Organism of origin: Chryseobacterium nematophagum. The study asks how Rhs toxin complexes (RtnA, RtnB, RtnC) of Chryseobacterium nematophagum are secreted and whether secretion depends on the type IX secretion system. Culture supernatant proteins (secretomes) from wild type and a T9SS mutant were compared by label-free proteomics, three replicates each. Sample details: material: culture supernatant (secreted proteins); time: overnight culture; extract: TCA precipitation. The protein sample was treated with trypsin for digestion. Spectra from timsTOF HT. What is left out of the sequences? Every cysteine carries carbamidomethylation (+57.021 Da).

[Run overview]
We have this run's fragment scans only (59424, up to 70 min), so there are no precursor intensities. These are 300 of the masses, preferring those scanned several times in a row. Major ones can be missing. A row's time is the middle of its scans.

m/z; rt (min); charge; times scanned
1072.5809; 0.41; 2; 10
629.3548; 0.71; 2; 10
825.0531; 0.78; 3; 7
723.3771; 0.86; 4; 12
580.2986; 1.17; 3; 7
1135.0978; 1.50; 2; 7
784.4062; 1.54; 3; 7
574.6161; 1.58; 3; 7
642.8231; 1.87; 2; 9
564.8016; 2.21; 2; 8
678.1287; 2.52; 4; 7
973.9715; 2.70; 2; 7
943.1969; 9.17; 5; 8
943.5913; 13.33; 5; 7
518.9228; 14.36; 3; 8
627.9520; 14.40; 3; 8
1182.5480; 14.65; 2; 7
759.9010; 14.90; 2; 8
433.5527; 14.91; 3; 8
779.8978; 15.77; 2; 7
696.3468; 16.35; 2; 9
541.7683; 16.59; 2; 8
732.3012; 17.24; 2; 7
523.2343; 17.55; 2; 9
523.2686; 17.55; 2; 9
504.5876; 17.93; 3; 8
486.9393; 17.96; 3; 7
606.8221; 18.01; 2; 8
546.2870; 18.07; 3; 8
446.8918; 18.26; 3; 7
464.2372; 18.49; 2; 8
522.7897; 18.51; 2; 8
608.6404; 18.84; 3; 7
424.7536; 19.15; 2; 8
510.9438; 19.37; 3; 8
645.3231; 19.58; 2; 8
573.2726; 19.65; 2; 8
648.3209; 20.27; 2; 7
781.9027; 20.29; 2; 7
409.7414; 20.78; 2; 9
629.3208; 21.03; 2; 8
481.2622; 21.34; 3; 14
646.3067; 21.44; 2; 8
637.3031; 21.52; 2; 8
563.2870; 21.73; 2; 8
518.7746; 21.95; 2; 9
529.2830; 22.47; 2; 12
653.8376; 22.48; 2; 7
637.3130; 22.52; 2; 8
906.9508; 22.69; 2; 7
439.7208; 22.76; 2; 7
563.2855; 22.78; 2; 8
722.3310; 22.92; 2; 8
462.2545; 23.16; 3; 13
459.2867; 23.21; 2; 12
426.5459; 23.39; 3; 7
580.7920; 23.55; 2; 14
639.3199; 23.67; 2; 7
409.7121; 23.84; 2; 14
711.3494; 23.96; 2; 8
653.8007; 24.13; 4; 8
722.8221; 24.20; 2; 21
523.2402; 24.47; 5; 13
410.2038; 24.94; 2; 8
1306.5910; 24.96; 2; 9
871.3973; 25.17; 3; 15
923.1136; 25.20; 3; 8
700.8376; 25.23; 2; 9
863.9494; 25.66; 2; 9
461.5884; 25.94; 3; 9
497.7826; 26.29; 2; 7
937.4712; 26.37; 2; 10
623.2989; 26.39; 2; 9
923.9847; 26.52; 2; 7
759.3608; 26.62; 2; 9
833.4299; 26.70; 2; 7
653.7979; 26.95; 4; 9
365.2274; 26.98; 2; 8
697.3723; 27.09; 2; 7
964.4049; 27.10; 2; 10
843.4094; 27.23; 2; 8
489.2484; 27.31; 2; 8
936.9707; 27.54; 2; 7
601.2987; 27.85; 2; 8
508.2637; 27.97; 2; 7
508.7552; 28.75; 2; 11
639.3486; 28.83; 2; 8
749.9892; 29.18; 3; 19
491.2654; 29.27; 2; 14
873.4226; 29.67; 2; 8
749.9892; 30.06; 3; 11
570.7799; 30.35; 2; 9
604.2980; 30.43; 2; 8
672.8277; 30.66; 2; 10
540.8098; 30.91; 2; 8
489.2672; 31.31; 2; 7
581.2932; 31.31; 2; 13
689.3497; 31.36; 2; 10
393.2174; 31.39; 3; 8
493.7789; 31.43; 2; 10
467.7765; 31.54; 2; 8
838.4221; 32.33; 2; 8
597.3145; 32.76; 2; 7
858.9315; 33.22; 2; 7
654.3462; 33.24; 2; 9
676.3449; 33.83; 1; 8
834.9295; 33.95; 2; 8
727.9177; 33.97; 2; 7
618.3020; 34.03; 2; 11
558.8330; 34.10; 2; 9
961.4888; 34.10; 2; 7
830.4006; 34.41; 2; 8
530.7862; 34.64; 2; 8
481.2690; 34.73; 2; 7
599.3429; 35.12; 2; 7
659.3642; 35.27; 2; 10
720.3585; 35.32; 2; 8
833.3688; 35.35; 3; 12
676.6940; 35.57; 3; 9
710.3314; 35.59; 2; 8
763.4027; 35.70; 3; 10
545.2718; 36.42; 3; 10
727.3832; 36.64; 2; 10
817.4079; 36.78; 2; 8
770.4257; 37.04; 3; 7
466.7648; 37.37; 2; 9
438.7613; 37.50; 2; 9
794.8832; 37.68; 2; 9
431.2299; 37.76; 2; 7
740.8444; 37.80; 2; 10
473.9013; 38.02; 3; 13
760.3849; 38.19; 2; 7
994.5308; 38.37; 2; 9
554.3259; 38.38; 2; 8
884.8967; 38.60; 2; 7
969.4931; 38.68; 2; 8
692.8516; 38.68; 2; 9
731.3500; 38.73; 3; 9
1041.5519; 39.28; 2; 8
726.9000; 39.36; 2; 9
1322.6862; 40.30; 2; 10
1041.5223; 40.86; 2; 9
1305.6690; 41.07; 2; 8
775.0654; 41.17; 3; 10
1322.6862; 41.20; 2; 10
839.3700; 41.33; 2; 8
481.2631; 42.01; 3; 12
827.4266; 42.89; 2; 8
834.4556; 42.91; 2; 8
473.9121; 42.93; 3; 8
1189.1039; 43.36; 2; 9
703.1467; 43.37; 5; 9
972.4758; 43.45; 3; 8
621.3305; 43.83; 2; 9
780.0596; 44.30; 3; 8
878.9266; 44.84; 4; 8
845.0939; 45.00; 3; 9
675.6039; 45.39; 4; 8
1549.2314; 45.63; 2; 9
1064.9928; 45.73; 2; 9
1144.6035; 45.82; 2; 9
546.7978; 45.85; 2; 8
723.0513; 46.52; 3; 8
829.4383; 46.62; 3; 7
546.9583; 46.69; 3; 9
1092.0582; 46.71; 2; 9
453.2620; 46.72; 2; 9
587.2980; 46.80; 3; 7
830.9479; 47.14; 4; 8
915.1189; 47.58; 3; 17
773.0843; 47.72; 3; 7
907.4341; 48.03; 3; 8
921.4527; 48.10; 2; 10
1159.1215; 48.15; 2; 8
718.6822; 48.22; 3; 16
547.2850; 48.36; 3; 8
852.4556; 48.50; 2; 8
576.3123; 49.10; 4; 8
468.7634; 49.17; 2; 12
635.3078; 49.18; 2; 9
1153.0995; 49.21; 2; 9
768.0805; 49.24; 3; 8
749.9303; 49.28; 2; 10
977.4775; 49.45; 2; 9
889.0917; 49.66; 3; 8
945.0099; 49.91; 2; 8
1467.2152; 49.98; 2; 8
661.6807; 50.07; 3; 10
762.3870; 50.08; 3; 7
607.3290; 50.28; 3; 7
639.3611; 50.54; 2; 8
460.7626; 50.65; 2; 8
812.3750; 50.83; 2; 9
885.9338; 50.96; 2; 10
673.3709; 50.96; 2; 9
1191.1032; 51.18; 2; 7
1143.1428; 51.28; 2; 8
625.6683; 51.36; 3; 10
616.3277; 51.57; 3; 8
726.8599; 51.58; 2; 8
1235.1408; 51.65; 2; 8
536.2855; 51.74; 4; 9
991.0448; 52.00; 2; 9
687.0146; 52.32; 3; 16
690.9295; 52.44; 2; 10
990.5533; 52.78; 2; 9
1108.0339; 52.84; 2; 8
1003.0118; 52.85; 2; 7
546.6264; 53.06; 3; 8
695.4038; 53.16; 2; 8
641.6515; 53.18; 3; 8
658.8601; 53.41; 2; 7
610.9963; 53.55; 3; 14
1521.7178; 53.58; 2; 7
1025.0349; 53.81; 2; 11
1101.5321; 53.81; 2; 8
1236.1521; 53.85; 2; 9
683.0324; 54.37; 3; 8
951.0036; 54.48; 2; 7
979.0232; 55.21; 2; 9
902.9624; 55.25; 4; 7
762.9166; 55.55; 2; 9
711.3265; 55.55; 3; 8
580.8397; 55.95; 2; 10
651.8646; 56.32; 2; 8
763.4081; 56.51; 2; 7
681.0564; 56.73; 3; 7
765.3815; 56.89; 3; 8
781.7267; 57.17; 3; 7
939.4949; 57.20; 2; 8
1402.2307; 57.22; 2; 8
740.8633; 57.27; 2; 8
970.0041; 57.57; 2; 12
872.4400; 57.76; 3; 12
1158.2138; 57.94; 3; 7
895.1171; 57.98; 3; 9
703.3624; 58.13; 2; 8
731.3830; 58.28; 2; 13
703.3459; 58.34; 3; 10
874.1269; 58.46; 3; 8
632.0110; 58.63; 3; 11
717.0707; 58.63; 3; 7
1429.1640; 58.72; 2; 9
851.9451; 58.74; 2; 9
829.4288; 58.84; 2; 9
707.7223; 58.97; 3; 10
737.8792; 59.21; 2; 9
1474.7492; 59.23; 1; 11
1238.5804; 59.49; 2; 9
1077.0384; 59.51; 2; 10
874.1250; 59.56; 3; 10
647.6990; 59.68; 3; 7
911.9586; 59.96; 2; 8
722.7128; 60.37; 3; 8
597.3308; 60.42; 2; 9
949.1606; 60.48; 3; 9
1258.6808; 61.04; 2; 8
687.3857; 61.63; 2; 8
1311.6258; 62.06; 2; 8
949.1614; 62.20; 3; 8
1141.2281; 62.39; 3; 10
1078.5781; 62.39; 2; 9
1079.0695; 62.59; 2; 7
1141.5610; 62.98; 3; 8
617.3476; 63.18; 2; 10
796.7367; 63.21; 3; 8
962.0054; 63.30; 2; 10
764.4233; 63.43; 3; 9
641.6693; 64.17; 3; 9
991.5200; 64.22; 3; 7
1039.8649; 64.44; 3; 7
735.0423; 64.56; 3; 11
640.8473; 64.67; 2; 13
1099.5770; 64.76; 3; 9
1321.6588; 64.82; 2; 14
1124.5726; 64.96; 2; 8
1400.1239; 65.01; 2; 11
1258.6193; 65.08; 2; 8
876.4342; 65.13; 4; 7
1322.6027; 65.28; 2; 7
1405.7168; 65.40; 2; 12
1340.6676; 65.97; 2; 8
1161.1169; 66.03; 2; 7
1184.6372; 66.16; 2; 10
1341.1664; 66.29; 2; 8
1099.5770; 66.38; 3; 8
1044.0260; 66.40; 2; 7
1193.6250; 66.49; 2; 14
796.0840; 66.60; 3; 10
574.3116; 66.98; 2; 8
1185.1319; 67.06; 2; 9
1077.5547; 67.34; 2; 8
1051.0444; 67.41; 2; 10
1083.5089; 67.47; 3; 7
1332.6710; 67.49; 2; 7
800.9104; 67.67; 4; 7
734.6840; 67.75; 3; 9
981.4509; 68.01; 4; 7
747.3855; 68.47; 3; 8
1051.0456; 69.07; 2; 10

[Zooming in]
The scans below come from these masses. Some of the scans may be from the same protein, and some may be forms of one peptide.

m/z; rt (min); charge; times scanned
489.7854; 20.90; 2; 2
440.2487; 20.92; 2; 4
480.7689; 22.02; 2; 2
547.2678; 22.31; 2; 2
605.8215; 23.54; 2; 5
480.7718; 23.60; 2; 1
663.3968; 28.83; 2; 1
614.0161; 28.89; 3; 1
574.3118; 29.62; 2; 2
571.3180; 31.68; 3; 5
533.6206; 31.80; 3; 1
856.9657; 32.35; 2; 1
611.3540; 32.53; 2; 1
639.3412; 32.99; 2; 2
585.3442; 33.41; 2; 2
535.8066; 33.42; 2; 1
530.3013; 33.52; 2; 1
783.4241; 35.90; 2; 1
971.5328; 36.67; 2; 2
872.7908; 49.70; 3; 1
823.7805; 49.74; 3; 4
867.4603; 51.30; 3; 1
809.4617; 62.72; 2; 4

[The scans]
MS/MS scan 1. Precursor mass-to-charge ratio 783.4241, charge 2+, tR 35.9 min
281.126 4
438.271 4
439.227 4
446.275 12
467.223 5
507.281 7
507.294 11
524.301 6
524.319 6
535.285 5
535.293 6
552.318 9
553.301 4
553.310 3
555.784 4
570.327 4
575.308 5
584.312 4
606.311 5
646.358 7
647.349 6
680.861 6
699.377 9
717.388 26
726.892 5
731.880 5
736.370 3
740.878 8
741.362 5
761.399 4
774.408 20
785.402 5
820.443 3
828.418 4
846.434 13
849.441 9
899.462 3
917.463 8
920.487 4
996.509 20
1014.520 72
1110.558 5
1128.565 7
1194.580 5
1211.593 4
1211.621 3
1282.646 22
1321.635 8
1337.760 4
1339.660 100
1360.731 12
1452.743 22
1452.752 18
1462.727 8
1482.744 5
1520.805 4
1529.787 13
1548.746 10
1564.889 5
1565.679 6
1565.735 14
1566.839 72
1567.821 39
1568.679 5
Labelled peaks: [(446.28, "y4"), (575.31, "y5 +E"), (646.36, "y6 +A"), (717.39, "y7 +A"), (846.43, "y8 +E"), (917.46, "y9 +A"), (1014.52, "y10 +P"), (1128.57, "y11 +N"), (1211.59, "y12 +T[-18.0106]"), (606.31, "y12 2+"), (1282.65, "y13 +A"), (1339.66, "y14 +G"), (1452.74, "y15 +I"), (438.27, "b5"), (552.32, "b6 +N"), (849.44, "b9 +PAE"), (920.49, "b10 +A"), (699.38, "y7-H2O"), (828.42, "y8-H2O"), (899.46, "y9-H2O"), (996.51, "y10-H2O"), (1110.56, "y11-H2O"), (555.78, "y11-H2O 2+"), (1194.58, "y12-NH3"), (1321.64, "y14-H2O"), (535.29, "b6-NH3"), (524.32, "a6"), (774.41, "prec-H2O 2+")]
Candidates, best first:
1. LIGAT[-18.0106]NPAEAAEGTIR (prob. 85%)
2. anything else (prob. 15%)

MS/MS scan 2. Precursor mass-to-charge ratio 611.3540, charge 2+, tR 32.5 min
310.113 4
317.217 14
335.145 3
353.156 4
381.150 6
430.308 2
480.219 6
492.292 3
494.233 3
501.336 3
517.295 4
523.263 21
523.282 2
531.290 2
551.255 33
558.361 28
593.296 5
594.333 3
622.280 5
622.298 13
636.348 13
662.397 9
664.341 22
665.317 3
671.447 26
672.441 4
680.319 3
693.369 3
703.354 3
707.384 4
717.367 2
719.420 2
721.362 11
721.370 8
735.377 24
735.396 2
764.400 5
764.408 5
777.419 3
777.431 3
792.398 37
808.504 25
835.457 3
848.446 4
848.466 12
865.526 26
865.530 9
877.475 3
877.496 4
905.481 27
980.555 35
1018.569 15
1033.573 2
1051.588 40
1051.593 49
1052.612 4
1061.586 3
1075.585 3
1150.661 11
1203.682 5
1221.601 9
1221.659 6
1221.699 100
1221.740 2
Labelled peaks: [(317.22, "y3 +LGK"), (430.31, "y4 +I"), (501.34, "y5 +A"), (558.36, "y6 +G"), (671.45, "y7 +I"), (808.50, "y8 +H"), (865.53, "y9 +G"), (980.56, "y10 +D"), (1051.59, "y11 +A"), (1150.66, "y12 +V"), (551.26, "b6"), (664.34, "b7 +I"), (721.36, "b8 +G"), (792.40, "b9 +A"), (905.48, "b10 +I"), (1018.57, "b11 +L"), (1075.59, "b12 +G"), (1033.57, "y11-H2O"), (517.30, "y11-H2O 2+"), (703.35, "b8-H2O"), (523.26, "a6"), (636.35, "a7"), (693.37, "a8"), (764.41, "a9"), (1221.70, "prec"), (310.11, "int. DGH"), (381.15, "int. ADGH")]
Candidates, best first:
1. AVADGHIGAILGK (prob. 99%)

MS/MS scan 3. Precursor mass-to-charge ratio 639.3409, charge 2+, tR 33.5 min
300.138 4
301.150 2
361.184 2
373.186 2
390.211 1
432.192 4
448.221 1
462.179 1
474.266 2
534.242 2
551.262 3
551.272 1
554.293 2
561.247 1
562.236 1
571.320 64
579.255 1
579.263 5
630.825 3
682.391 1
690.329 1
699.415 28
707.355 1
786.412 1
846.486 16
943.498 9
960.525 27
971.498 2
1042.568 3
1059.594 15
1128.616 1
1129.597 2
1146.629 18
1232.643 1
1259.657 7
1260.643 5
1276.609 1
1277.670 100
Labelled peaks: [(361.18, "y3 +ADR"), (474.27, "y4 +L"), (571.32, "y5 +P"), (699.42, "y6 +K"), (846.49, "y7 +F"), (960.53, "y8 +N"), (1059.59, "y9 +V"), (1146.63, "y10 +S"), (432.19, "b4"), (579.26, "b5 +F"), (707.36, "b6 +K"), (554.29, "y5-NH3"), (682.39, "y6-NH3"), (943.50, "y8-NH3"), (1042.57, "y9-NH3"), (1128.62, "y10-H2O"), (1129.60, "y10-NH3"), (300.14, "b3-H2O"), (561.25, "b5-H2O"), (562.24, "b5-NH3"), (690.33, "b6-NH3"), (971.50, "b9-NH3"), (551.26, "a5"), (630.83, "prec-NH3 2+"), (1277.67, "prec"), (301.15, "int. SVN"), (390.21, "int. NFK"), (448.22, "int. SVNF")]
Candidates, best first:
1. MSVNFKPLADR (prob. 99%)

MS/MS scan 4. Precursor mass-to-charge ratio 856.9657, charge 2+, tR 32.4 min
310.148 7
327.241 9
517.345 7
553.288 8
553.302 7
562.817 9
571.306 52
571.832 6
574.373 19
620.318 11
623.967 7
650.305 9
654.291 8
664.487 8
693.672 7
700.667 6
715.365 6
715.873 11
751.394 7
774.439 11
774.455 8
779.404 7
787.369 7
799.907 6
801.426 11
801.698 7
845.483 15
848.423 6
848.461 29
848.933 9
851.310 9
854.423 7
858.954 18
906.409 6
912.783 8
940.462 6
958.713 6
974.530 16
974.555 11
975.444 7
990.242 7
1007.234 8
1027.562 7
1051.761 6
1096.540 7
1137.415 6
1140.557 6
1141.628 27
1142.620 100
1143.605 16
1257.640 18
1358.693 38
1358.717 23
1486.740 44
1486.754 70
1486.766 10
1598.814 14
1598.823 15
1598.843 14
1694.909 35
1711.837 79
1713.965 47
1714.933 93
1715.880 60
Labelled peaks: [(517.35, "y4"), (574.37, "y5 +G"), (774.46, "y7 +AE"), (845.48, "y8 +A"), (974.53, "y9 +E"), (1142.62, "y11 +PA"), (1257.64, "y12 +N[+0.9840]"), (1358.69, "y13 +T"), (715.37, "y14 2+ +A"), (1486.75, "y15 +G"), (571.31, "b6"), (1027.56, "y10-H2O"), (562.82, "y11-H2O 2+"), (620.32, "y12-H2O 2+"), (553.30, "b6-H2O"), (848.46, "prec-NH3 2+")]
Candidates, best first:
1. LIGATN[+0.9840]PAEAAEGTIRK (prob. 99%)

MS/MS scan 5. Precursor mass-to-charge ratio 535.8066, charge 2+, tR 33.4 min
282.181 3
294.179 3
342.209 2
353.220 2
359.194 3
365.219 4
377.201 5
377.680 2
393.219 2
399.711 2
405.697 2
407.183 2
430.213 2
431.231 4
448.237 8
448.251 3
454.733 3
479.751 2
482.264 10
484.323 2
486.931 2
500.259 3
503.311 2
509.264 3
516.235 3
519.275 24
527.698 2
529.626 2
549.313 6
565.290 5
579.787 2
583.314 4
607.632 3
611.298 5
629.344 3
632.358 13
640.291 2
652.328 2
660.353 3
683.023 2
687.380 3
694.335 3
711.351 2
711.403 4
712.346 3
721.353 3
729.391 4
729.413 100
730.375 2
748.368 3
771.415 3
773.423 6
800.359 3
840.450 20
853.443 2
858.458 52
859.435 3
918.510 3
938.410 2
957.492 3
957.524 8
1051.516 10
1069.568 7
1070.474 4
Labelled peaks: [(377.20, "y3 +ETK"), (448.24, "y4 +A"), (519.28, "y5 +A"), (632.36, "y6 +I"), (729.41, "y7 +P"), (858.46, "y8 +E"), (957.52, "y9 +V"), (342.21, "b3 +LVE"), (359.19, "y3-H2O"), (711.40, "y7-H2O"), (840.45, "y8-H2O"), (282.18, "int. PIA"), (353.22, "int. PIAA")]
Candidates, best first:
1. LVEPIAAETK (prob. 99%)

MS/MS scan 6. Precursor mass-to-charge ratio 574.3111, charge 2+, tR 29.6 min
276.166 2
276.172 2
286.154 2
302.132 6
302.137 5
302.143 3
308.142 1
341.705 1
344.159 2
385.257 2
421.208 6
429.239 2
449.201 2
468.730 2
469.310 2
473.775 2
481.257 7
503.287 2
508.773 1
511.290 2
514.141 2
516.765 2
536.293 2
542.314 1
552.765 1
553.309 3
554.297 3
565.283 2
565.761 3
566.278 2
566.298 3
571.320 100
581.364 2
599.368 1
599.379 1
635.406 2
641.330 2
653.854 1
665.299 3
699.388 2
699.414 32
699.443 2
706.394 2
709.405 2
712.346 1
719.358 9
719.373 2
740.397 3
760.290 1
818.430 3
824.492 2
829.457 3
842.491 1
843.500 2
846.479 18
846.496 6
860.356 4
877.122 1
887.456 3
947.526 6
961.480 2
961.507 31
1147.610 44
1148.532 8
Relative to scan 3, this peptide measures about 130.06 Da lighter. Shared peaks include that scan's y5, y6 and y7. Shifted by that mass: scan 3's b4 to 302.13 (b3 here), b5 to 449.20 (b4 here).
Labelled peaks: [(571.32, "y5"), (699.41, "y6 +K"), (846.48, "y7 +F"), (961.51, "y8 +N[+0.9840]"), (481.26, "y8 2+"), (302.13, "b3 +SVN[+0.9840]"), (449.20, "b4 +F"), (344.16, "y3-NH3"), (553.31, "y5-H2O"), (554.30, "y5-NH3"), (829.46, "y7-NH3"), (421.21, "a4"), (1147.61, "prec"), (276.17, "int. FK")]
Candidates, best first:
1. SVN[+0.9840]FKPLADR (prob. 80%)
2. anything else (prob. 20%)

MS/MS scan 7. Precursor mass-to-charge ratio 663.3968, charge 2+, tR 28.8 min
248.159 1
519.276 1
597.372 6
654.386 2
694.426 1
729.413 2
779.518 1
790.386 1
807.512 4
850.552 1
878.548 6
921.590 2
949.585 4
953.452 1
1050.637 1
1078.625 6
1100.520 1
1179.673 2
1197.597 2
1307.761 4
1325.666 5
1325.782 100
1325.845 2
Labelled peaks: [(248.16, "y2 +TK"), (519.28, "y5 +AAE"), (729.41, "y7 +PI"), (597.37, "b5"), (694.43, "b6 +P"), (807.51, "b7 +I"), (878.55, "b8 +A"), (949.59, "b9 +A"), (1078.63, "b10 +E"), (1179.67, "b11 +T"), (779.52, "a7"), (850.55, "a8"), (921.59, "a9"), (1050.64, "a10"), (654.39, "prec-H2O 2+"), (1325.78, "prec")]
Candidates, best first:
1. RVLVEPIAAETK (prob. 99%)

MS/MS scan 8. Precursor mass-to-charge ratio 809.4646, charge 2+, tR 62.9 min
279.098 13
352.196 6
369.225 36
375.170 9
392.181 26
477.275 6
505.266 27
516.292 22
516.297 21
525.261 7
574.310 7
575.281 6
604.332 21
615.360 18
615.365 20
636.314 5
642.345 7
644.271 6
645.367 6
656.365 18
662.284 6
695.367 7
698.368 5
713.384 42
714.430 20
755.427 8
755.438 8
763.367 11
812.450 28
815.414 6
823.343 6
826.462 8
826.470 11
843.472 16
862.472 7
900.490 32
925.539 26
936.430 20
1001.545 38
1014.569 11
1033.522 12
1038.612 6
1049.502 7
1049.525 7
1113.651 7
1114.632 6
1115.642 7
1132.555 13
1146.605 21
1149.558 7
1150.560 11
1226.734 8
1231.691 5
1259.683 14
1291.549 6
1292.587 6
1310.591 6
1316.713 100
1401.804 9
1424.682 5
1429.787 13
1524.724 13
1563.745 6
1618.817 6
Labelled peaks: [(1014.57, "y10"), (1113.65, "y11 +V"), (1226.73, "y12 +I"), (279.10, "b2 +DY"), (392.18, "b3 +L"), (505.27, "b4 +I"), (604.33, "b5 +V"), (1033.52, "b9"), (1146.61, "b10 +L"), (1259.68, "b11 +L"), (1316.71, "b12 +G"), (1429.79, "b13 +I"), (843.47, "b7-H2O"), (900.49, "b8-H2O"), (1231.69, "a11"), (1401.80, "a13")]
Candidates, best first:
1. DYLIVKEGDLLGIIG (prob. 99%)

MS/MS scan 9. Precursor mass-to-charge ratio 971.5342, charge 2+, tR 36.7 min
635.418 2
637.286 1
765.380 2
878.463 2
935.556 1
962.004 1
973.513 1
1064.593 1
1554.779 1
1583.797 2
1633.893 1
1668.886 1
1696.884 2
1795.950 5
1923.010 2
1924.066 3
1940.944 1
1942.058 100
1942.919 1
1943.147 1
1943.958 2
Labelled peaks: [(635.42, "y5"), (935.56, "y8 +GKD"), (1064.59, "y9 +E"), (637.29, "b6"), (765.38, "b7 +K"), (878.46, "b8 +L"), (1583.80, "b14"), (1696.88, "b15 +I"), (1795.95, "b16 +V"), (1668.89, "a15"), (1942.06, "prec")]
Candidates, best first:
1. YSGSELKLEGKDYLIVK (prob. 90%)

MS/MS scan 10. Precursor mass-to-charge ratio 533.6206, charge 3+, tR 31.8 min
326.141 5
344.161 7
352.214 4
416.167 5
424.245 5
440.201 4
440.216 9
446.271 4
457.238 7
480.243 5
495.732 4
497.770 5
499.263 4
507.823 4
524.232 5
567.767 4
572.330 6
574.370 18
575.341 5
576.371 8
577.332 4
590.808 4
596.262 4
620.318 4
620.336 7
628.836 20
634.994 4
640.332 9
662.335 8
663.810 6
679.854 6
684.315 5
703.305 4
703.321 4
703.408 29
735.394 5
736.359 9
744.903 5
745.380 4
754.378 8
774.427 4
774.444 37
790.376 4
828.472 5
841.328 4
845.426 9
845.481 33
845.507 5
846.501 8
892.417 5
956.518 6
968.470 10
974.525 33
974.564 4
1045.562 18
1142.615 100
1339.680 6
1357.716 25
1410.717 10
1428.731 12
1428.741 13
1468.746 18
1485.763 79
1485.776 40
Relative to scan 4, the neutral mass is about 114.08 Da lighter. The peaks in common include that scan's y5, y7, y8, y9 and y11. Shifted by that mass: that scan's b6 to 457.24 (b5 here).
Labelled peaks: [(574.37, "y5"), (703.41, "y6 +E"), (774.44, "y7 +A"), (845.48, "y8 +A"), (974.53, "y9 +E"), (1045.56, "y10 +A"), (1142.62, "y11 +P"), (628.84, "y12 2+ +N"), (1357.72, "y13 +T"), (1428.74, "y14 +A"), (1485.76, "y15 +G"), (457.24, "b5"), (754.38, "b8 +PAE"), (956.52, "y9-H2O"), (620.32, "y12-NH3 2+"), (1339.68, "y13-H2O"), (1410.72, "y14-H2O"), (1468.75, "y15-NH3"), (440.22, "b5-NH3"), (736.36, "b8-H2O")]
Candidates, best first:
1. IGATNPAEAAEGTIRK (prob. 99%)

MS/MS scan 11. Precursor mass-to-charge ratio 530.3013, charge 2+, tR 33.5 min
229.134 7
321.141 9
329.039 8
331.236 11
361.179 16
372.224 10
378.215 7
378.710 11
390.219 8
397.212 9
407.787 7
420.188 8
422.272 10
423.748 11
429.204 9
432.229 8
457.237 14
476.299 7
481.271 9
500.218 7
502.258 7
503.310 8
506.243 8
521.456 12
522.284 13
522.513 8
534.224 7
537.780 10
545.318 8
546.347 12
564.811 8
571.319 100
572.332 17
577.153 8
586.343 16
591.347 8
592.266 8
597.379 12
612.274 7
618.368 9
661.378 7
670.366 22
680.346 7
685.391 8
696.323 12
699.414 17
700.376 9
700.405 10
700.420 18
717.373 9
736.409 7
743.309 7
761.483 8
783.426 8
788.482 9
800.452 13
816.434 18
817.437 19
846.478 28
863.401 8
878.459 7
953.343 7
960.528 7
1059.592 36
Against scan 3, this peptide measures about 218.08 Da lighter. Recurring here: that scan's y3, y5, y7 and y8.
Labelled peaks: [(361.18, "y3 +ADR"), (571.32, "y5 +PL"), (846.48, "y7 +FK"), (423.75, "y7 2+"), (960.53, "y8 +N"), (586.34, "b5"), (699.41, "b6 +L"), (457.24, "y4-NH3"), (1059.59, "prec")]
Candidates, best first:
1. VNFKPLADR (prob. 95%)

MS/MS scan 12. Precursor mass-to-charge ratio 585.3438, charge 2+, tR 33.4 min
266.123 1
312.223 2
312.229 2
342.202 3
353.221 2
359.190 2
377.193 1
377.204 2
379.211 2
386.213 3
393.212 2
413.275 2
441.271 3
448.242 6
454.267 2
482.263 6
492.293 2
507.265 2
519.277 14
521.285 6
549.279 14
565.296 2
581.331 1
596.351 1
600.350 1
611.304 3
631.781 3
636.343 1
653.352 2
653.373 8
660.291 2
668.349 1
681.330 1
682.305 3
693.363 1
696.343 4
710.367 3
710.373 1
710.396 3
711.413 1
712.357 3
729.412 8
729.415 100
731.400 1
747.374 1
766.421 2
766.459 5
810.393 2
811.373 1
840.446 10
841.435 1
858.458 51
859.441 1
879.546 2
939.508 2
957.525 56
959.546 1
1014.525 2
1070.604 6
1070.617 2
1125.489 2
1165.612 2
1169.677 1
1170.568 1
Against scan 5, the neutral mass is about 99.07 Da heavier. The peaks in common include scan 5's y3, y4, y5, y7, y8 and y9.
Labelled peaks: [(377.20, "y3 +ETK"), (448.24, "y4 +A"), (519.28, "y5 +A"), (729.42, "y7 +PI"), (858.46, "y8 +E"), (957.53, "y9 +V"), (1070.60, "y10 +L"), (312.23, "b3 +VLV"), (441.27, "b4 +E"), (359.19, "y3-H2O"), (840.45, "y8-H2O"), (841.44, "y8-NH3"), (939.51, "y9-H2O"), (413.28, "a4"), (1169.68, "prec"), (342.20, "int. LVE"), (353.22, "int. PIAA"), (482.26, "int. PIAAE")]
Candidates, best first:
1. VLVEPIAAETK (prob. 99%)

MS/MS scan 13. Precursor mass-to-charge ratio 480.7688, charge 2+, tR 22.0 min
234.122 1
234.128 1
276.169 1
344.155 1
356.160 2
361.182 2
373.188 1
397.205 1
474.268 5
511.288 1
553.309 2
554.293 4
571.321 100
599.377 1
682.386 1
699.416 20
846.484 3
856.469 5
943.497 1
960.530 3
Relative to scan 11, this peptide measures about 99.06 Da lighter. Shared peaks include scan 11's y3, y5 and y7.
Labelled peaks: [(361.18, "y3 +ADR"), (474.27, "y4 +L"), (571.32, "y5 +P"), (699.42, "y6 +K"), (846.48, "y7 +F"), (344.16, "y3-NH3"), (553.31, "y5-H2O"), (554.29, "y5-NH3"), (682.39, "y6-NH3"), (373.19, "b3-NH3"), (234.12, "a2"), (960.53, "prec"), (276.17, "int. FK"), (397.21, "int. PLAD")]
Candidates, best first:
1. NFKPLADR (prob. 99%)

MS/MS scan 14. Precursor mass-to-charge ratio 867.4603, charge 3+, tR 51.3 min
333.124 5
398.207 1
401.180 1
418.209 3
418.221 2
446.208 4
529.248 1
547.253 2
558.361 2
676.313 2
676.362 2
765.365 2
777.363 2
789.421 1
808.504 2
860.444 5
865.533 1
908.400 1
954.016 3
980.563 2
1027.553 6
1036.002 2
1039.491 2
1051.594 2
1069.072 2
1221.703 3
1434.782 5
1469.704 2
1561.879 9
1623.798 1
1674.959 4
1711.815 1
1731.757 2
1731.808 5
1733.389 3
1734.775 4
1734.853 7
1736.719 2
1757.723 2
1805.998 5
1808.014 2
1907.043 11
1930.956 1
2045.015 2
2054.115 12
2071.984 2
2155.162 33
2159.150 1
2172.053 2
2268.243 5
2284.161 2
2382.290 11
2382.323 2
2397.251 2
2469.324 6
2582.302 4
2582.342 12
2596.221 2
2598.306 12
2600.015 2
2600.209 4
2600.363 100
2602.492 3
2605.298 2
Compared with scan 2, this peptide measures about 1378.67 Da heavier. Shared peaks include that scan's y6, y8, y9, y10 and y11. Moved by the same mass: scan 2's b10 to 2284.16 (b22 here), b11 to 2397.25 (b23 here).
Labelled peaks: [(558.36, "y6"), (808.50, "y8 +HI"), (865.53, "y9 +G"), (980.56, "y10 +D"), (1051.59, "y11 +A"), (1221.70, "y13 +AV"), (1561.88, "y16 +KPD"), (1674.96, "y17 +I"), (1806.00, "y18 +M"), (1907.04, "y19 +T"), (954.02, "y19 2+"), (2054.12, "y20 +F"), (1027.55, "y20 2+"), (2155.16, "y21 +T"), (2268.24, "y22 +I"), (2382.29, "y23 +N"), (2469.32, "y24 +S"), (333.12, "b3 +MSN"), (446.21, "b4 +I"), (547.25, "b5 +T"), (1039.49, "b9"), (2284.16, "b22"), (2397.25, "b23 +L"), (1069.07, "y21-H2O 2+"), (529.25, "b5-H2O"), (676.31, "b6-H2O"), (777.36, "b7-H2O"), (908.40, "b8-H2O"), (2600.36, "prec")]
Candidates, best first:
1. MSNITFTMIKPDAVADGHIGAILGK (prob. 99%)

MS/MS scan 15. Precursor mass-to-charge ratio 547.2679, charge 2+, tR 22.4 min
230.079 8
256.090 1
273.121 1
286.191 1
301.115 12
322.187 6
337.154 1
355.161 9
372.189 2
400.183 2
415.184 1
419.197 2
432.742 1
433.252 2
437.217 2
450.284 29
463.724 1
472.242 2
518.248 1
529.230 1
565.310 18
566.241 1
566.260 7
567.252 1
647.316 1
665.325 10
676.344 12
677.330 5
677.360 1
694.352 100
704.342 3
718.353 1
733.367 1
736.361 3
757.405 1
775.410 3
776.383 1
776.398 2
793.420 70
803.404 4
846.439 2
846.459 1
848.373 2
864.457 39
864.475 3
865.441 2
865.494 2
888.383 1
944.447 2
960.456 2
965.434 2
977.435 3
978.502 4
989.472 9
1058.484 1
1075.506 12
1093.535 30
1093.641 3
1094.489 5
Labelled peaks: [(450.28, "y3 +FRK"), (565.31, "y4 +D"), (694.35, "y5 +E"), (793.42, "y6 +V"), (864.46, "y7 +A"), (978.50, "y8 +N"), (230.08, "b2 +DN"), (301.12, "b3 +A"), (400.18, "b4 +V"), (529.23, "b5 +E"), (286.19, "y2-NH3"), (433.25, "y3-NH3"), (676.34, "y5-H2O"), (677.33, "y5-NH3"), (775.41, "y6-H2O"), (776.40, "y6-NH3"), (273.12, "a3"), (372.19, "a4"), (1093.54, "prec"), (415.18, "int. AVED")]
Candidates, best first:
1. DNAVEDFRK (prob. 99%)

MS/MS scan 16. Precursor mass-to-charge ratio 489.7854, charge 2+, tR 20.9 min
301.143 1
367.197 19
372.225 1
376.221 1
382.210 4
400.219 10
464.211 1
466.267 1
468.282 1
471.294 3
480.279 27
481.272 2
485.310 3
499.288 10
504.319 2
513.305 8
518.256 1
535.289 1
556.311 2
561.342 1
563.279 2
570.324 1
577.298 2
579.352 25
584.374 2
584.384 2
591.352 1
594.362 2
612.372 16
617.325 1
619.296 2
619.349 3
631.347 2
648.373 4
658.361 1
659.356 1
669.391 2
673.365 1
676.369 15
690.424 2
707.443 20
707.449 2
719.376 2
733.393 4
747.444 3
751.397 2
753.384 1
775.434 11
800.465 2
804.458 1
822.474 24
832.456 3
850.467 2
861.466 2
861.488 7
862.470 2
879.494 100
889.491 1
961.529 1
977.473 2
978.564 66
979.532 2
Labelled peaks: [(367.20, "y3 +YGK"), (480.28, "y4 +L"), (579.35, "y5 +V"), (707.44, "y6 +K"), (822.47, "y7 +D"), (879.49, "y8 +G"), (400.22, "b4"), (499.29, "b5 +V"), (612.37, "b6 +L"), (775.43, "b7 +Y"), (832.46, "b8 +G"), (690.42, "y6-NH3"), (804.46, "y7-H2O"), (861.49, "y8-H2O"), (862.47, "y8-NH3"), (382.21, "b4-H2O"), (594.36, "b6-H2O"), (372.23, "a4"), (471.29, "a5"), (584.37, "a6"), (747.44, "a7"), (481.27, "prec-NH3 2+"), (978.56, "prec"), (376.22, "int. VLY"), (504.32, "int. KVLY")]
Candidates, best first:
1. VGDKVLYGK (prob. 99%)

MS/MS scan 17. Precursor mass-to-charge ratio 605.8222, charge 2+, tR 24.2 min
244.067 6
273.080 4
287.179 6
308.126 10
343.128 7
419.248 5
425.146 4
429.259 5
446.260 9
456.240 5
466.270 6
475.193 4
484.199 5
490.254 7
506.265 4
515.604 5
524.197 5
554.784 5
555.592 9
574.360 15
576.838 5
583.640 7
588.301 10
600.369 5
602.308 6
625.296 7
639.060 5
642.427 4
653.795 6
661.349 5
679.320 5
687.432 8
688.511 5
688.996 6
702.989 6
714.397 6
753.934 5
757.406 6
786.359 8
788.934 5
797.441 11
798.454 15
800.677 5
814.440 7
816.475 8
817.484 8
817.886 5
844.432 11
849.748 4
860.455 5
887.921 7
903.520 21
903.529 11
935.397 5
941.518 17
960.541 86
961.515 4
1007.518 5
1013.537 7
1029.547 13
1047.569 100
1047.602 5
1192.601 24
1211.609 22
Labelled peaks: [(446.26, "y4"), (574.36, "y5 +K"), (687.43, "y6 +L"), (816.48, "y7 +E"), (903.52, "y8 +S"), (960.54, "y9 +G"), (1047.57, "y10 +S"), (308.13, "b3 +YSG"), (524.20, "b5 +SE"), (1007.52, "b9"), (1029.55, "y10-H2O"), (860.46, "b8-H2O")]
Candidates, best first:
1. YSGSELKLEGK (prob. 99%)

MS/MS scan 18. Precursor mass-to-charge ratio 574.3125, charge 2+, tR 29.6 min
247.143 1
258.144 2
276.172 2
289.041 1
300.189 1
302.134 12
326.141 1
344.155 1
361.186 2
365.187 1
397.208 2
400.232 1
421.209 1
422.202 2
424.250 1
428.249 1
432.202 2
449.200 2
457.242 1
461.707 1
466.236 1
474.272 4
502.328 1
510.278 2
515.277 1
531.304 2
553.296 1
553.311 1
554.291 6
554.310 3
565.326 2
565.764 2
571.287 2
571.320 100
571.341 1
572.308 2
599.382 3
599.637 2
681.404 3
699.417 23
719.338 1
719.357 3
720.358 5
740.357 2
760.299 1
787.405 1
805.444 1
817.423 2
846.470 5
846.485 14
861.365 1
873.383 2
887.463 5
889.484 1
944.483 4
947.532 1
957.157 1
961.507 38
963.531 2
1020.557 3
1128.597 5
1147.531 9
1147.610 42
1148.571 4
Relative to scan 11, this peptide measures about 88.02 Da heavier. Recurring here: that scan's y3, y5 and y7.
Labelled peaks: [(361.19, "y3 +ADR"), (474.27, "y4 +L"), (571.32, "y5 +P"), (699.42, "y6 +K"), (846.49, "y7 +F"), (961.51, "y8 +N[+0.9840]"), (302.13, "b3 +SVN[+0.9840]"), (449.20, "b4 +F"), (344.16, "y3-NH3"), (457.24, "y4-NH3"), (553.31, "y5-H2O"), (554.29, "y5-NH3"), (681.40, "y6-H2O"), (944.48, "y8-NH3"), (421.21, "a4"), (1147.61, "prec"), (276.17, "int. FK"), (397.21, "int. PLAD")]
Candidates, best first:
1. SVN[+0.9840]FKPLADR (prob. 99%)

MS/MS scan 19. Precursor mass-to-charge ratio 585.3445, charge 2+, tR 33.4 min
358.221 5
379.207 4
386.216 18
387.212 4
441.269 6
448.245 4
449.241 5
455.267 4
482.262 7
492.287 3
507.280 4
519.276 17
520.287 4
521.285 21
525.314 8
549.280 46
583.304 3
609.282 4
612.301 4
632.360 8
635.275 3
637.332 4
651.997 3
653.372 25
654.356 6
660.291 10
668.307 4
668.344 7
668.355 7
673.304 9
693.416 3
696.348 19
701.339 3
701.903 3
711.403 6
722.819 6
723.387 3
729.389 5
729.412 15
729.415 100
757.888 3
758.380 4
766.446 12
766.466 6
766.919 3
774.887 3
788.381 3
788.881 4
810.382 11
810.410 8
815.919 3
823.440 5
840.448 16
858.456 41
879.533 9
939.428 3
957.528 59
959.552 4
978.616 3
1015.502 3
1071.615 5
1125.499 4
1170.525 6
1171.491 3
Same precursor as scan 12 and at about the same time. Shared peaks include scan 12's b4, y4, y5, y7, y8 and y9.
Labelled peaks: [(448.25, "y4"), (519.28, "y5 +A"), (632.36, "y6 +I"), (729.42, "y7 +P"), (858.46, "y8 +E"), (957.53, "y9 +V"), (441.27, "b4"), (711.40, "y7-H2O"), (840.45, "y8-H2O"), (482.26, "int. PIAAE"), (583.30, "int. PIAAET")]
Candidates, best first:
1. VLVEPIAAETK (prob. 99%)

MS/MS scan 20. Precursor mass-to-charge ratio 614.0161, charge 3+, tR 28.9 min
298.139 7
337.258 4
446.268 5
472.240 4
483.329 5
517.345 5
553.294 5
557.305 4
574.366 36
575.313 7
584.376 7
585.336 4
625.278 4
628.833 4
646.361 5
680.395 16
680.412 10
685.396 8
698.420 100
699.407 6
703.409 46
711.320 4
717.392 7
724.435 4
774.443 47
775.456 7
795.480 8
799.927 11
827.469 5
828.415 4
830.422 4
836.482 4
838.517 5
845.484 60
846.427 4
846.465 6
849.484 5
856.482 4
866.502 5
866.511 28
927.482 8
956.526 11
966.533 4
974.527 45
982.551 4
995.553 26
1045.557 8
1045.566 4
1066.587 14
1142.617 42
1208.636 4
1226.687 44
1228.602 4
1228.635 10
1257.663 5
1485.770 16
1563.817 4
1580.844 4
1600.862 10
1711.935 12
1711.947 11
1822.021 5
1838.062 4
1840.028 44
Compared with scan 10, the neutral mass is about 241.19 Da heavier. Recurring here: scan 10's y6, y7, y8, y9, y10, y11, y12 2+ and y15. Shifted by that mass: that scan's b5 to 698.42 (b7 here), b8 to 995.55 (b10 here).
Labelled peaks: [(517.35, "y4"), (574.37, "y5 +G"), (703.41, "y6 +E"), (774.44, "y7 +A"), (845.48, "y8 +A"), (974.53, "y9 +E"), (1045.57, "y10 +A"), (1142.62, "y11 +P"), (628.83, "y12 2+ +N"), (1485.77, "y15 +GAT"), (799.93, "y16 2+ +I"), (1711.94, "y17 +L"), (483.33, "b5"), (584.38, "b6 +T"), (698.42, "b7 +N"), (795.48, "b8 +P"), (866.51, "b9 +A"), (995.55, "b10 +E"), (1066.59, "b11 +A"), (685.40, "y6-H2O"), (827.47, "y8-H2O"), (1580.84, "y16-H2O"), (337.26, "b3-H2O"), (680.41, "b7-H2O"), (849.48, "b9-NH3"), (838.52, "a9"), (1840.03, "prec"), (298.14, "int. PAE")]
Candidates, best first:
1. KLIGATNPAEAAEGTIRK (prob. 99%)

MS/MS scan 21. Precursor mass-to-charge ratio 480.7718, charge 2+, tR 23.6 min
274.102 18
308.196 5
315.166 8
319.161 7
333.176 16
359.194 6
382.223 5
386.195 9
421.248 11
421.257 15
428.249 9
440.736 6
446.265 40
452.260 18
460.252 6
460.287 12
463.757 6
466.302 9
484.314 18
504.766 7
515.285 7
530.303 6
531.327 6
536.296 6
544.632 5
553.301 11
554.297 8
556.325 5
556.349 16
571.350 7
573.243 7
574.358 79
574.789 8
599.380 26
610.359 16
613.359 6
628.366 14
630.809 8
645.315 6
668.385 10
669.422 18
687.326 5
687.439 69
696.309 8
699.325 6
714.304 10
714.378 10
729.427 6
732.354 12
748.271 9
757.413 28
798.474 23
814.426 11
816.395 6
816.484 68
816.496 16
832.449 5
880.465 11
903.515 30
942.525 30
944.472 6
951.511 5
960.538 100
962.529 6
Against scan 17, this peptide measures about 250.10 Da lighter. The peaks in common include that scan's y4, y5, y6, y7 and y8. Shifted by that mass: scan 17's b5 to 274.10 (b3 here), b9 to 757.41 (b7 here).
Labelled peaks: [(333.18, "y3 +EGK"), (446.27, "y4 +L"), (574.36, "y5 +K"), (687.44, "y6 +L"), (816.48, "y7 +E"), (903.52, "y8 +S"), (452.26, "y8 2+"), (274.10, "b3 +GSE"), (515.29, "b5 +LK"), (628.37, "b6 +L"), (757.41, "b7 +E"), (814.43, "b8 +G"), (315.17, "y3-H2O"), (428.25, "y4-H2O"), (556.35, "y5-H2O"), (669.42, "y6-H2O"), (798.47, "y7-H2O"), (610.36, "b6-H2O"), (960.54, "prec"), (484.31, "int. ELKL")]
Candidates, best first:
1. GSELKLEGK (prob. 99%)

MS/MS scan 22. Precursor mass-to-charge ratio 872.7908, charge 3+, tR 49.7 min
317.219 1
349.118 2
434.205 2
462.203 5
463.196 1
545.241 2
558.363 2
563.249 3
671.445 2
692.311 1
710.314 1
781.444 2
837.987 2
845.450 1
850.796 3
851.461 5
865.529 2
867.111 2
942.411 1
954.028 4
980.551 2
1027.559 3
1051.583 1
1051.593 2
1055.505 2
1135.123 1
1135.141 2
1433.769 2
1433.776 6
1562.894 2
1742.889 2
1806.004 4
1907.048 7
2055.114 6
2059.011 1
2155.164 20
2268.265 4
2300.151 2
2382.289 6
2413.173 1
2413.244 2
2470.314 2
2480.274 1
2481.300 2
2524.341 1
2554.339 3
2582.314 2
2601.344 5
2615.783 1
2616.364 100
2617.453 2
Compared with scan 14, the neutral mass is about 15.99 Da heavier. Shared peaks include that scan's y11, y18, y19, y19 2+, y20 2+, y21, y22 and y23. Shifted by that mass: scan 14's b3 to 349.12, b4 to 462.20, b5 to 563.25, b9 to 1055.51, b22 to 2300.15.
Labelled peaks: [(317.22, "y3 +LGK"), (558.36, "y6 +GAI"), (671.45, "y7 +I"), (865.53, "y9 +GH"), (980.55, "y10 +D"), (1051.59, "y11 +A"), (1433.78, "y15"), (781.44, "y16 2+ +K"), (837.99, "y17 2+ +I"), (1806.00, "y18 +M"), (1907.05, "y19 +T"), (954.03, "y19 2+"), (1027.56, "y20 2+ +F"), (2155.16, "y21 +T"), (2268.27, "y22 +I"), (2382.29, "y23 +N"), (349.12, "b3 +M[+15.9949]SN"), (462.20, "b4 +I"), (563.25, "b5 +T"), (710.31, "b6 +F"), (942.41, "b8 +TM"), (1055.51, "b9 +I"), (2059.01, "b19"), (2300.15, "b22 +GAI"), (2413.24, "b23 +L"), (545.24, "b5-H2O"), (692.31, "b6-H2O"), (434.21, "a4"), (851.46, "prec-CH4SO 3+"), (867.11, "prec-NH3 3+"), (2616.36, "prec")]
Candidates, best first:
1. M[+15.9949]SNITFTMIKPDAVADGHIGAILGK (prob. 99%)

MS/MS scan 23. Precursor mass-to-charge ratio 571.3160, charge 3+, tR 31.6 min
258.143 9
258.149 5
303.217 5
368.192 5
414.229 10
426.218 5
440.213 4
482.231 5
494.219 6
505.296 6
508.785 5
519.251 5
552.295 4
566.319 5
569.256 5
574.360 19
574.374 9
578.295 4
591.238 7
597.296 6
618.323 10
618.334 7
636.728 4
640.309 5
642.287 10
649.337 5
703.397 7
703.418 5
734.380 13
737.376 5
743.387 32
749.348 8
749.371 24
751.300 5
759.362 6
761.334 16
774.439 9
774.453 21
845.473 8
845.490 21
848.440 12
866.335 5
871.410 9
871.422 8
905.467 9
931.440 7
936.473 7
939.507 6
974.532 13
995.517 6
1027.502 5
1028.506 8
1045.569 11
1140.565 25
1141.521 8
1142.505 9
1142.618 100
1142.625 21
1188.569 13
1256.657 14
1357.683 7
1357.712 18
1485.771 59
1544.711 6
Compared with scan 4, the neutral mass is about 0.99 Da lighter. The peaks in common include that scan's y5, y7, y8, y9 and y11. Shifted by that mass: that scan's y12 to 1256.66, y13 to 1357.71, y15 to 1485.77.
Labelled peaks: [(303.22, "y2 +RK"), (574.37, "y5 +GTI"), (703.42, "y6 +E"), (774.45, "y7 +A"), (845.49, "y8 +A"), (974.53, "y9 +E"), (1045.57, "y10 +A"), (1142.62, "y11 +P"), (1256.66, "y12 +N"), (1357.71, "y13 +T"), (1485.77, "y15 +GA"), (743.39, "y15 2+"), (734.38, "y15-H2O 2+"), (440.21, "int. PAEAA"), (569.26, "int. PAEAAE")]
Candidates, best first:
1. LIGATNPAEAAEGTIRK (prob. 99%)

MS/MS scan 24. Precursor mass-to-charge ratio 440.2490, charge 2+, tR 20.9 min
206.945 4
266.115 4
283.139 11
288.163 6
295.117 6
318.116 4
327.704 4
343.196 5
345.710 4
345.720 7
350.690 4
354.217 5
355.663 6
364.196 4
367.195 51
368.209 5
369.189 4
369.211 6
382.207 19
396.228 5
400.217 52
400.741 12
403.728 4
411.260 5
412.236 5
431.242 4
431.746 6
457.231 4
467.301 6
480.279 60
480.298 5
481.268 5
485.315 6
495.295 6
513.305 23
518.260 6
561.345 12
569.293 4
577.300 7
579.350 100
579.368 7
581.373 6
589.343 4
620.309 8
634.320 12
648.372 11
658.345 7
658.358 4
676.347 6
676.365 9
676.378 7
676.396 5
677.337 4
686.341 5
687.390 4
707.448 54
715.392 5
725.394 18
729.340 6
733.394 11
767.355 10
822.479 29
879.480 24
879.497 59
Against scan 16, this peptide measures about 99.07 Da lighter. Recurring here: scan 16's y3, y4, y5, y6 and y7. Shifted by that mass: that scan's b5 to 400.22 (b4 here), b6 to 513.31 (b5 here), b7 to 676.37 (b6 here), b8 to 733.39 (b7 here).
Labelled peaks: [(367.20, "y3 +YGK"), (480.28, "y4 +L"), (579.35, "y5 +V"), (707.45, "y6 +K"), (822.48, "y7 +D"), (400.22, "b4"), (513.31, "b5 +L"), (676.37, "b6 +Y"), (733.39, "b7 +G"), (345.71, "y6-NH3 2+"), (283.14, "b3-H2O"), (382.21, "b4-H2O"), (495.30, "b5-H2O"), (658.36, "b6-H2O"), (715.39, "b7-H2O"), (648.37, "a6"), (431.24, "prec-H2O 2+"), (879.50, "prec"), (343.20, "int. DKV")]
Candidates, best first:
1. GDKVLYGK (prob. 99%)

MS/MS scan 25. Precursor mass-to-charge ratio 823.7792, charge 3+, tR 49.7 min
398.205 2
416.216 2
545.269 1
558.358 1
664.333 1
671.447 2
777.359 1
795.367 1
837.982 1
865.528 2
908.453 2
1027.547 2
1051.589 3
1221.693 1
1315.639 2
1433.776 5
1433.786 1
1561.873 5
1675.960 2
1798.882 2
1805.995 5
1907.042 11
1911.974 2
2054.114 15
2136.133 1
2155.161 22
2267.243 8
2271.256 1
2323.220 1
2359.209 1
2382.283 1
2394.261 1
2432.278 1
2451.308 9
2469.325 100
Relative to scan 14, this peptide measures about 131.04 Da lighter. The peaks in common include scan 14's y13, y16, y18, y19, y20, y20 2+, y21 and y23. Shifted by that mass: scan 14's b5 to 416.22 (b4 here), b9 to 908.45 (b8 here).
Labelled peaks: [(558.36, "y6"), (671.45, "y7 +I"), (865.53, "y9 +GH"), (1051.59, "y11 +AD"), (1221.69, "y13 +AV"), (1433.78, "y15 +PD"), (1561.87, "y16 +K"), (837.98, "y17 2+ +I"), (1806.00, "y18 +M"), (1907.04, "y19 +T"), (2054.11, "y20 +F"), (1027.55, "y20 2+"), (2155.16, "y21 +T"), (2382.28, "y23 +NI"), (416.22, "b4"), (664.33, "b6 +FT"), (795.37, "b7 +M"), (908.45, "b8 +I"), (1798.88, "b17"), (1911.97, "b18 +I"), (2323.22, "b23"), (398.21, "b4-H2O"), (545.27, "b5-H2O"), (777.36, "b7-H2O"), (2469.33, "prec")]
Candidates, best first:
1. SNITFTMIKPDAVADGHIGAILGK (prob. 99%)

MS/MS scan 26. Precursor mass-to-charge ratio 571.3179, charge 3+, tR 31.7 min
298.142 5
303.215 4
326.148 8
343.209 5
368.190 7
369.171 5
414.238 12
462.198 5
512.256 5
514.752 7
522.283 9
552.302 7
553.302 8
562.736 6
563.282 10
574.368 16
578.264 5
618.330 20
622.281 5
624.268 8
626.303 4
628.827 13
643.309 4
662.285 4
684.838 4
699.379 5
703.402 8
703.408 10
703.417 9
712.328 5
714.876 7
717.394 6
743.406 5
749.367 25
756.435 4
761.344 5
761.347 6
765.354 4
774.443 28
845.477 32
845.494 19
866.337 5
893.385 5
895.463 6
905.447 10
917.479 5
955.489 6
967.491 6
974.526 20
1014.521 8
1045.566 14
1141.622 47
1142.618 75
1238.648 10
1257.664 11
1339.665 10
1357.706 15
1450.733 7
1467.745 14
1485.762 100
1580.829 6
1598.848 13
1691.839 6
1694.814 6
The same precursor as scan 23 and at about the same time. Recurring here: that scan's y6, y7, y8, y9, y10, y11, y13 and y15.
Labelled peaks: [(303.22, "y2 +RK"), (574.37, "y5 +GTI"), (703.41, "y6 +E"), (774.44, "y7 +A"), (845.48, "y8 +A"), (974.53, "y9 +E"), (1045.57, "y10 +A"), (1142.62, "y11 +P"), (628.83, "y12 2+ +N"), (1357.71, "y13 +T"), (714.88, "y14 2+ +A"), (1485.76, "y15 +G"), (1598.85, "y16 +I"), (756.44, "y7-H2O"), (414.24, "y8-H2O 2+"), (1238.65, "y12-H2O"), (1467.75, "y15-H2O"), (1580.83, "y16-H2O"), (553.30, "b6-NH3"), (298.14, "int. PAE")]
Candidates, best first:
1. LIGATNPAEAAEGTIRK (prob. 99%)

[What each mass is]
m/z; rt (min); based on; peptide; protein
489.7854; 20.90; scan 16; VGDKVLYGK; groES
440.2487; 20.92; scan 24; GDKVLYGK; groES
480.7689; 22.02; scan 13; NFKPLADR; groES
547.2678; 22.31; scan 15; DNAVEDFRK; ndk
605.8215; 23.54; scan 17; YSGSELKLEGK; groES
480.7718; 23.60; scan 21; GSELKLEGK; groES
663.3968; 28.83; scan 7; RVLVEPIAAETK; groES
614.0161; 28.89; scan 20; KLIGATNPAEAAEGTIRK; ndk
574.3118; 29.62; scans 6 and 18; SVN[+0.9840]FKPLADR; groES
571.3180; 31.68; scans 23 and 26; LIGATNPAEAAEGTIRK; ndk
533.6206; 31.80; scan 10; IGATNPAEAAEGTIRK; ndk
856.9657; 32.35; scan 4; LIGATN[+0.9840]PAEAAEGTIRK; ndk
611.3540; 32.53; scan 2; AVADGHIGAILGK; ndk
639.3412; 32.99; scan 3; MSVNFKPLADR; groES
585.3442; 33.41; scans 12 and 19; VLVEPIAAETK; groES
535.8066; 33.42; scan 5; LVEPIAAETK; groES
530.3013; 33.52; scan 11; VNFKPLADR; groES
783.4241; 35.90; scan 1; LIGAT[-18.0106]NPAEAAEGTIR; ndk
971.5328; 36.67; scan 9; YSGSELKLEGKDYLIVK; groES
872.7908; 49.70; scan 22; M[+15.9949]SNITFTMIKPDAVADGHIGAILGK; ndk
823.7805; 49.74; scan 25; SNITFTMIKPDAVADGHIGAILGK; ndk
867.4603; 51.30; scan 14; MSNITFTMIKPDAVADGHIGAILGK; ndk
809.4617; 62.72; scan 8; DYLIVKEGDLLGIIG; groES

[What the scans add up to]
- Scans 1, 2, 4, 10, 14, 15, 20, 22, 23, 25 and 26: 8 peptides of Nucleoside diphosphate kinase (ndk, A0A3M7LCC5). These scans cover residues 1-25 and 79-104 of its 138 residues.
- Scans 3, 5, 7, 8, 9, 11, 12, 13, 16, 17, 18, 19, 21 and 24: 13 peptides of Co-chaperonin GroES (groES, A0A3M7L5Y8). These scans cover residues 1-22 and 58-92 of its 92 residues. Scan 6 may belong here too.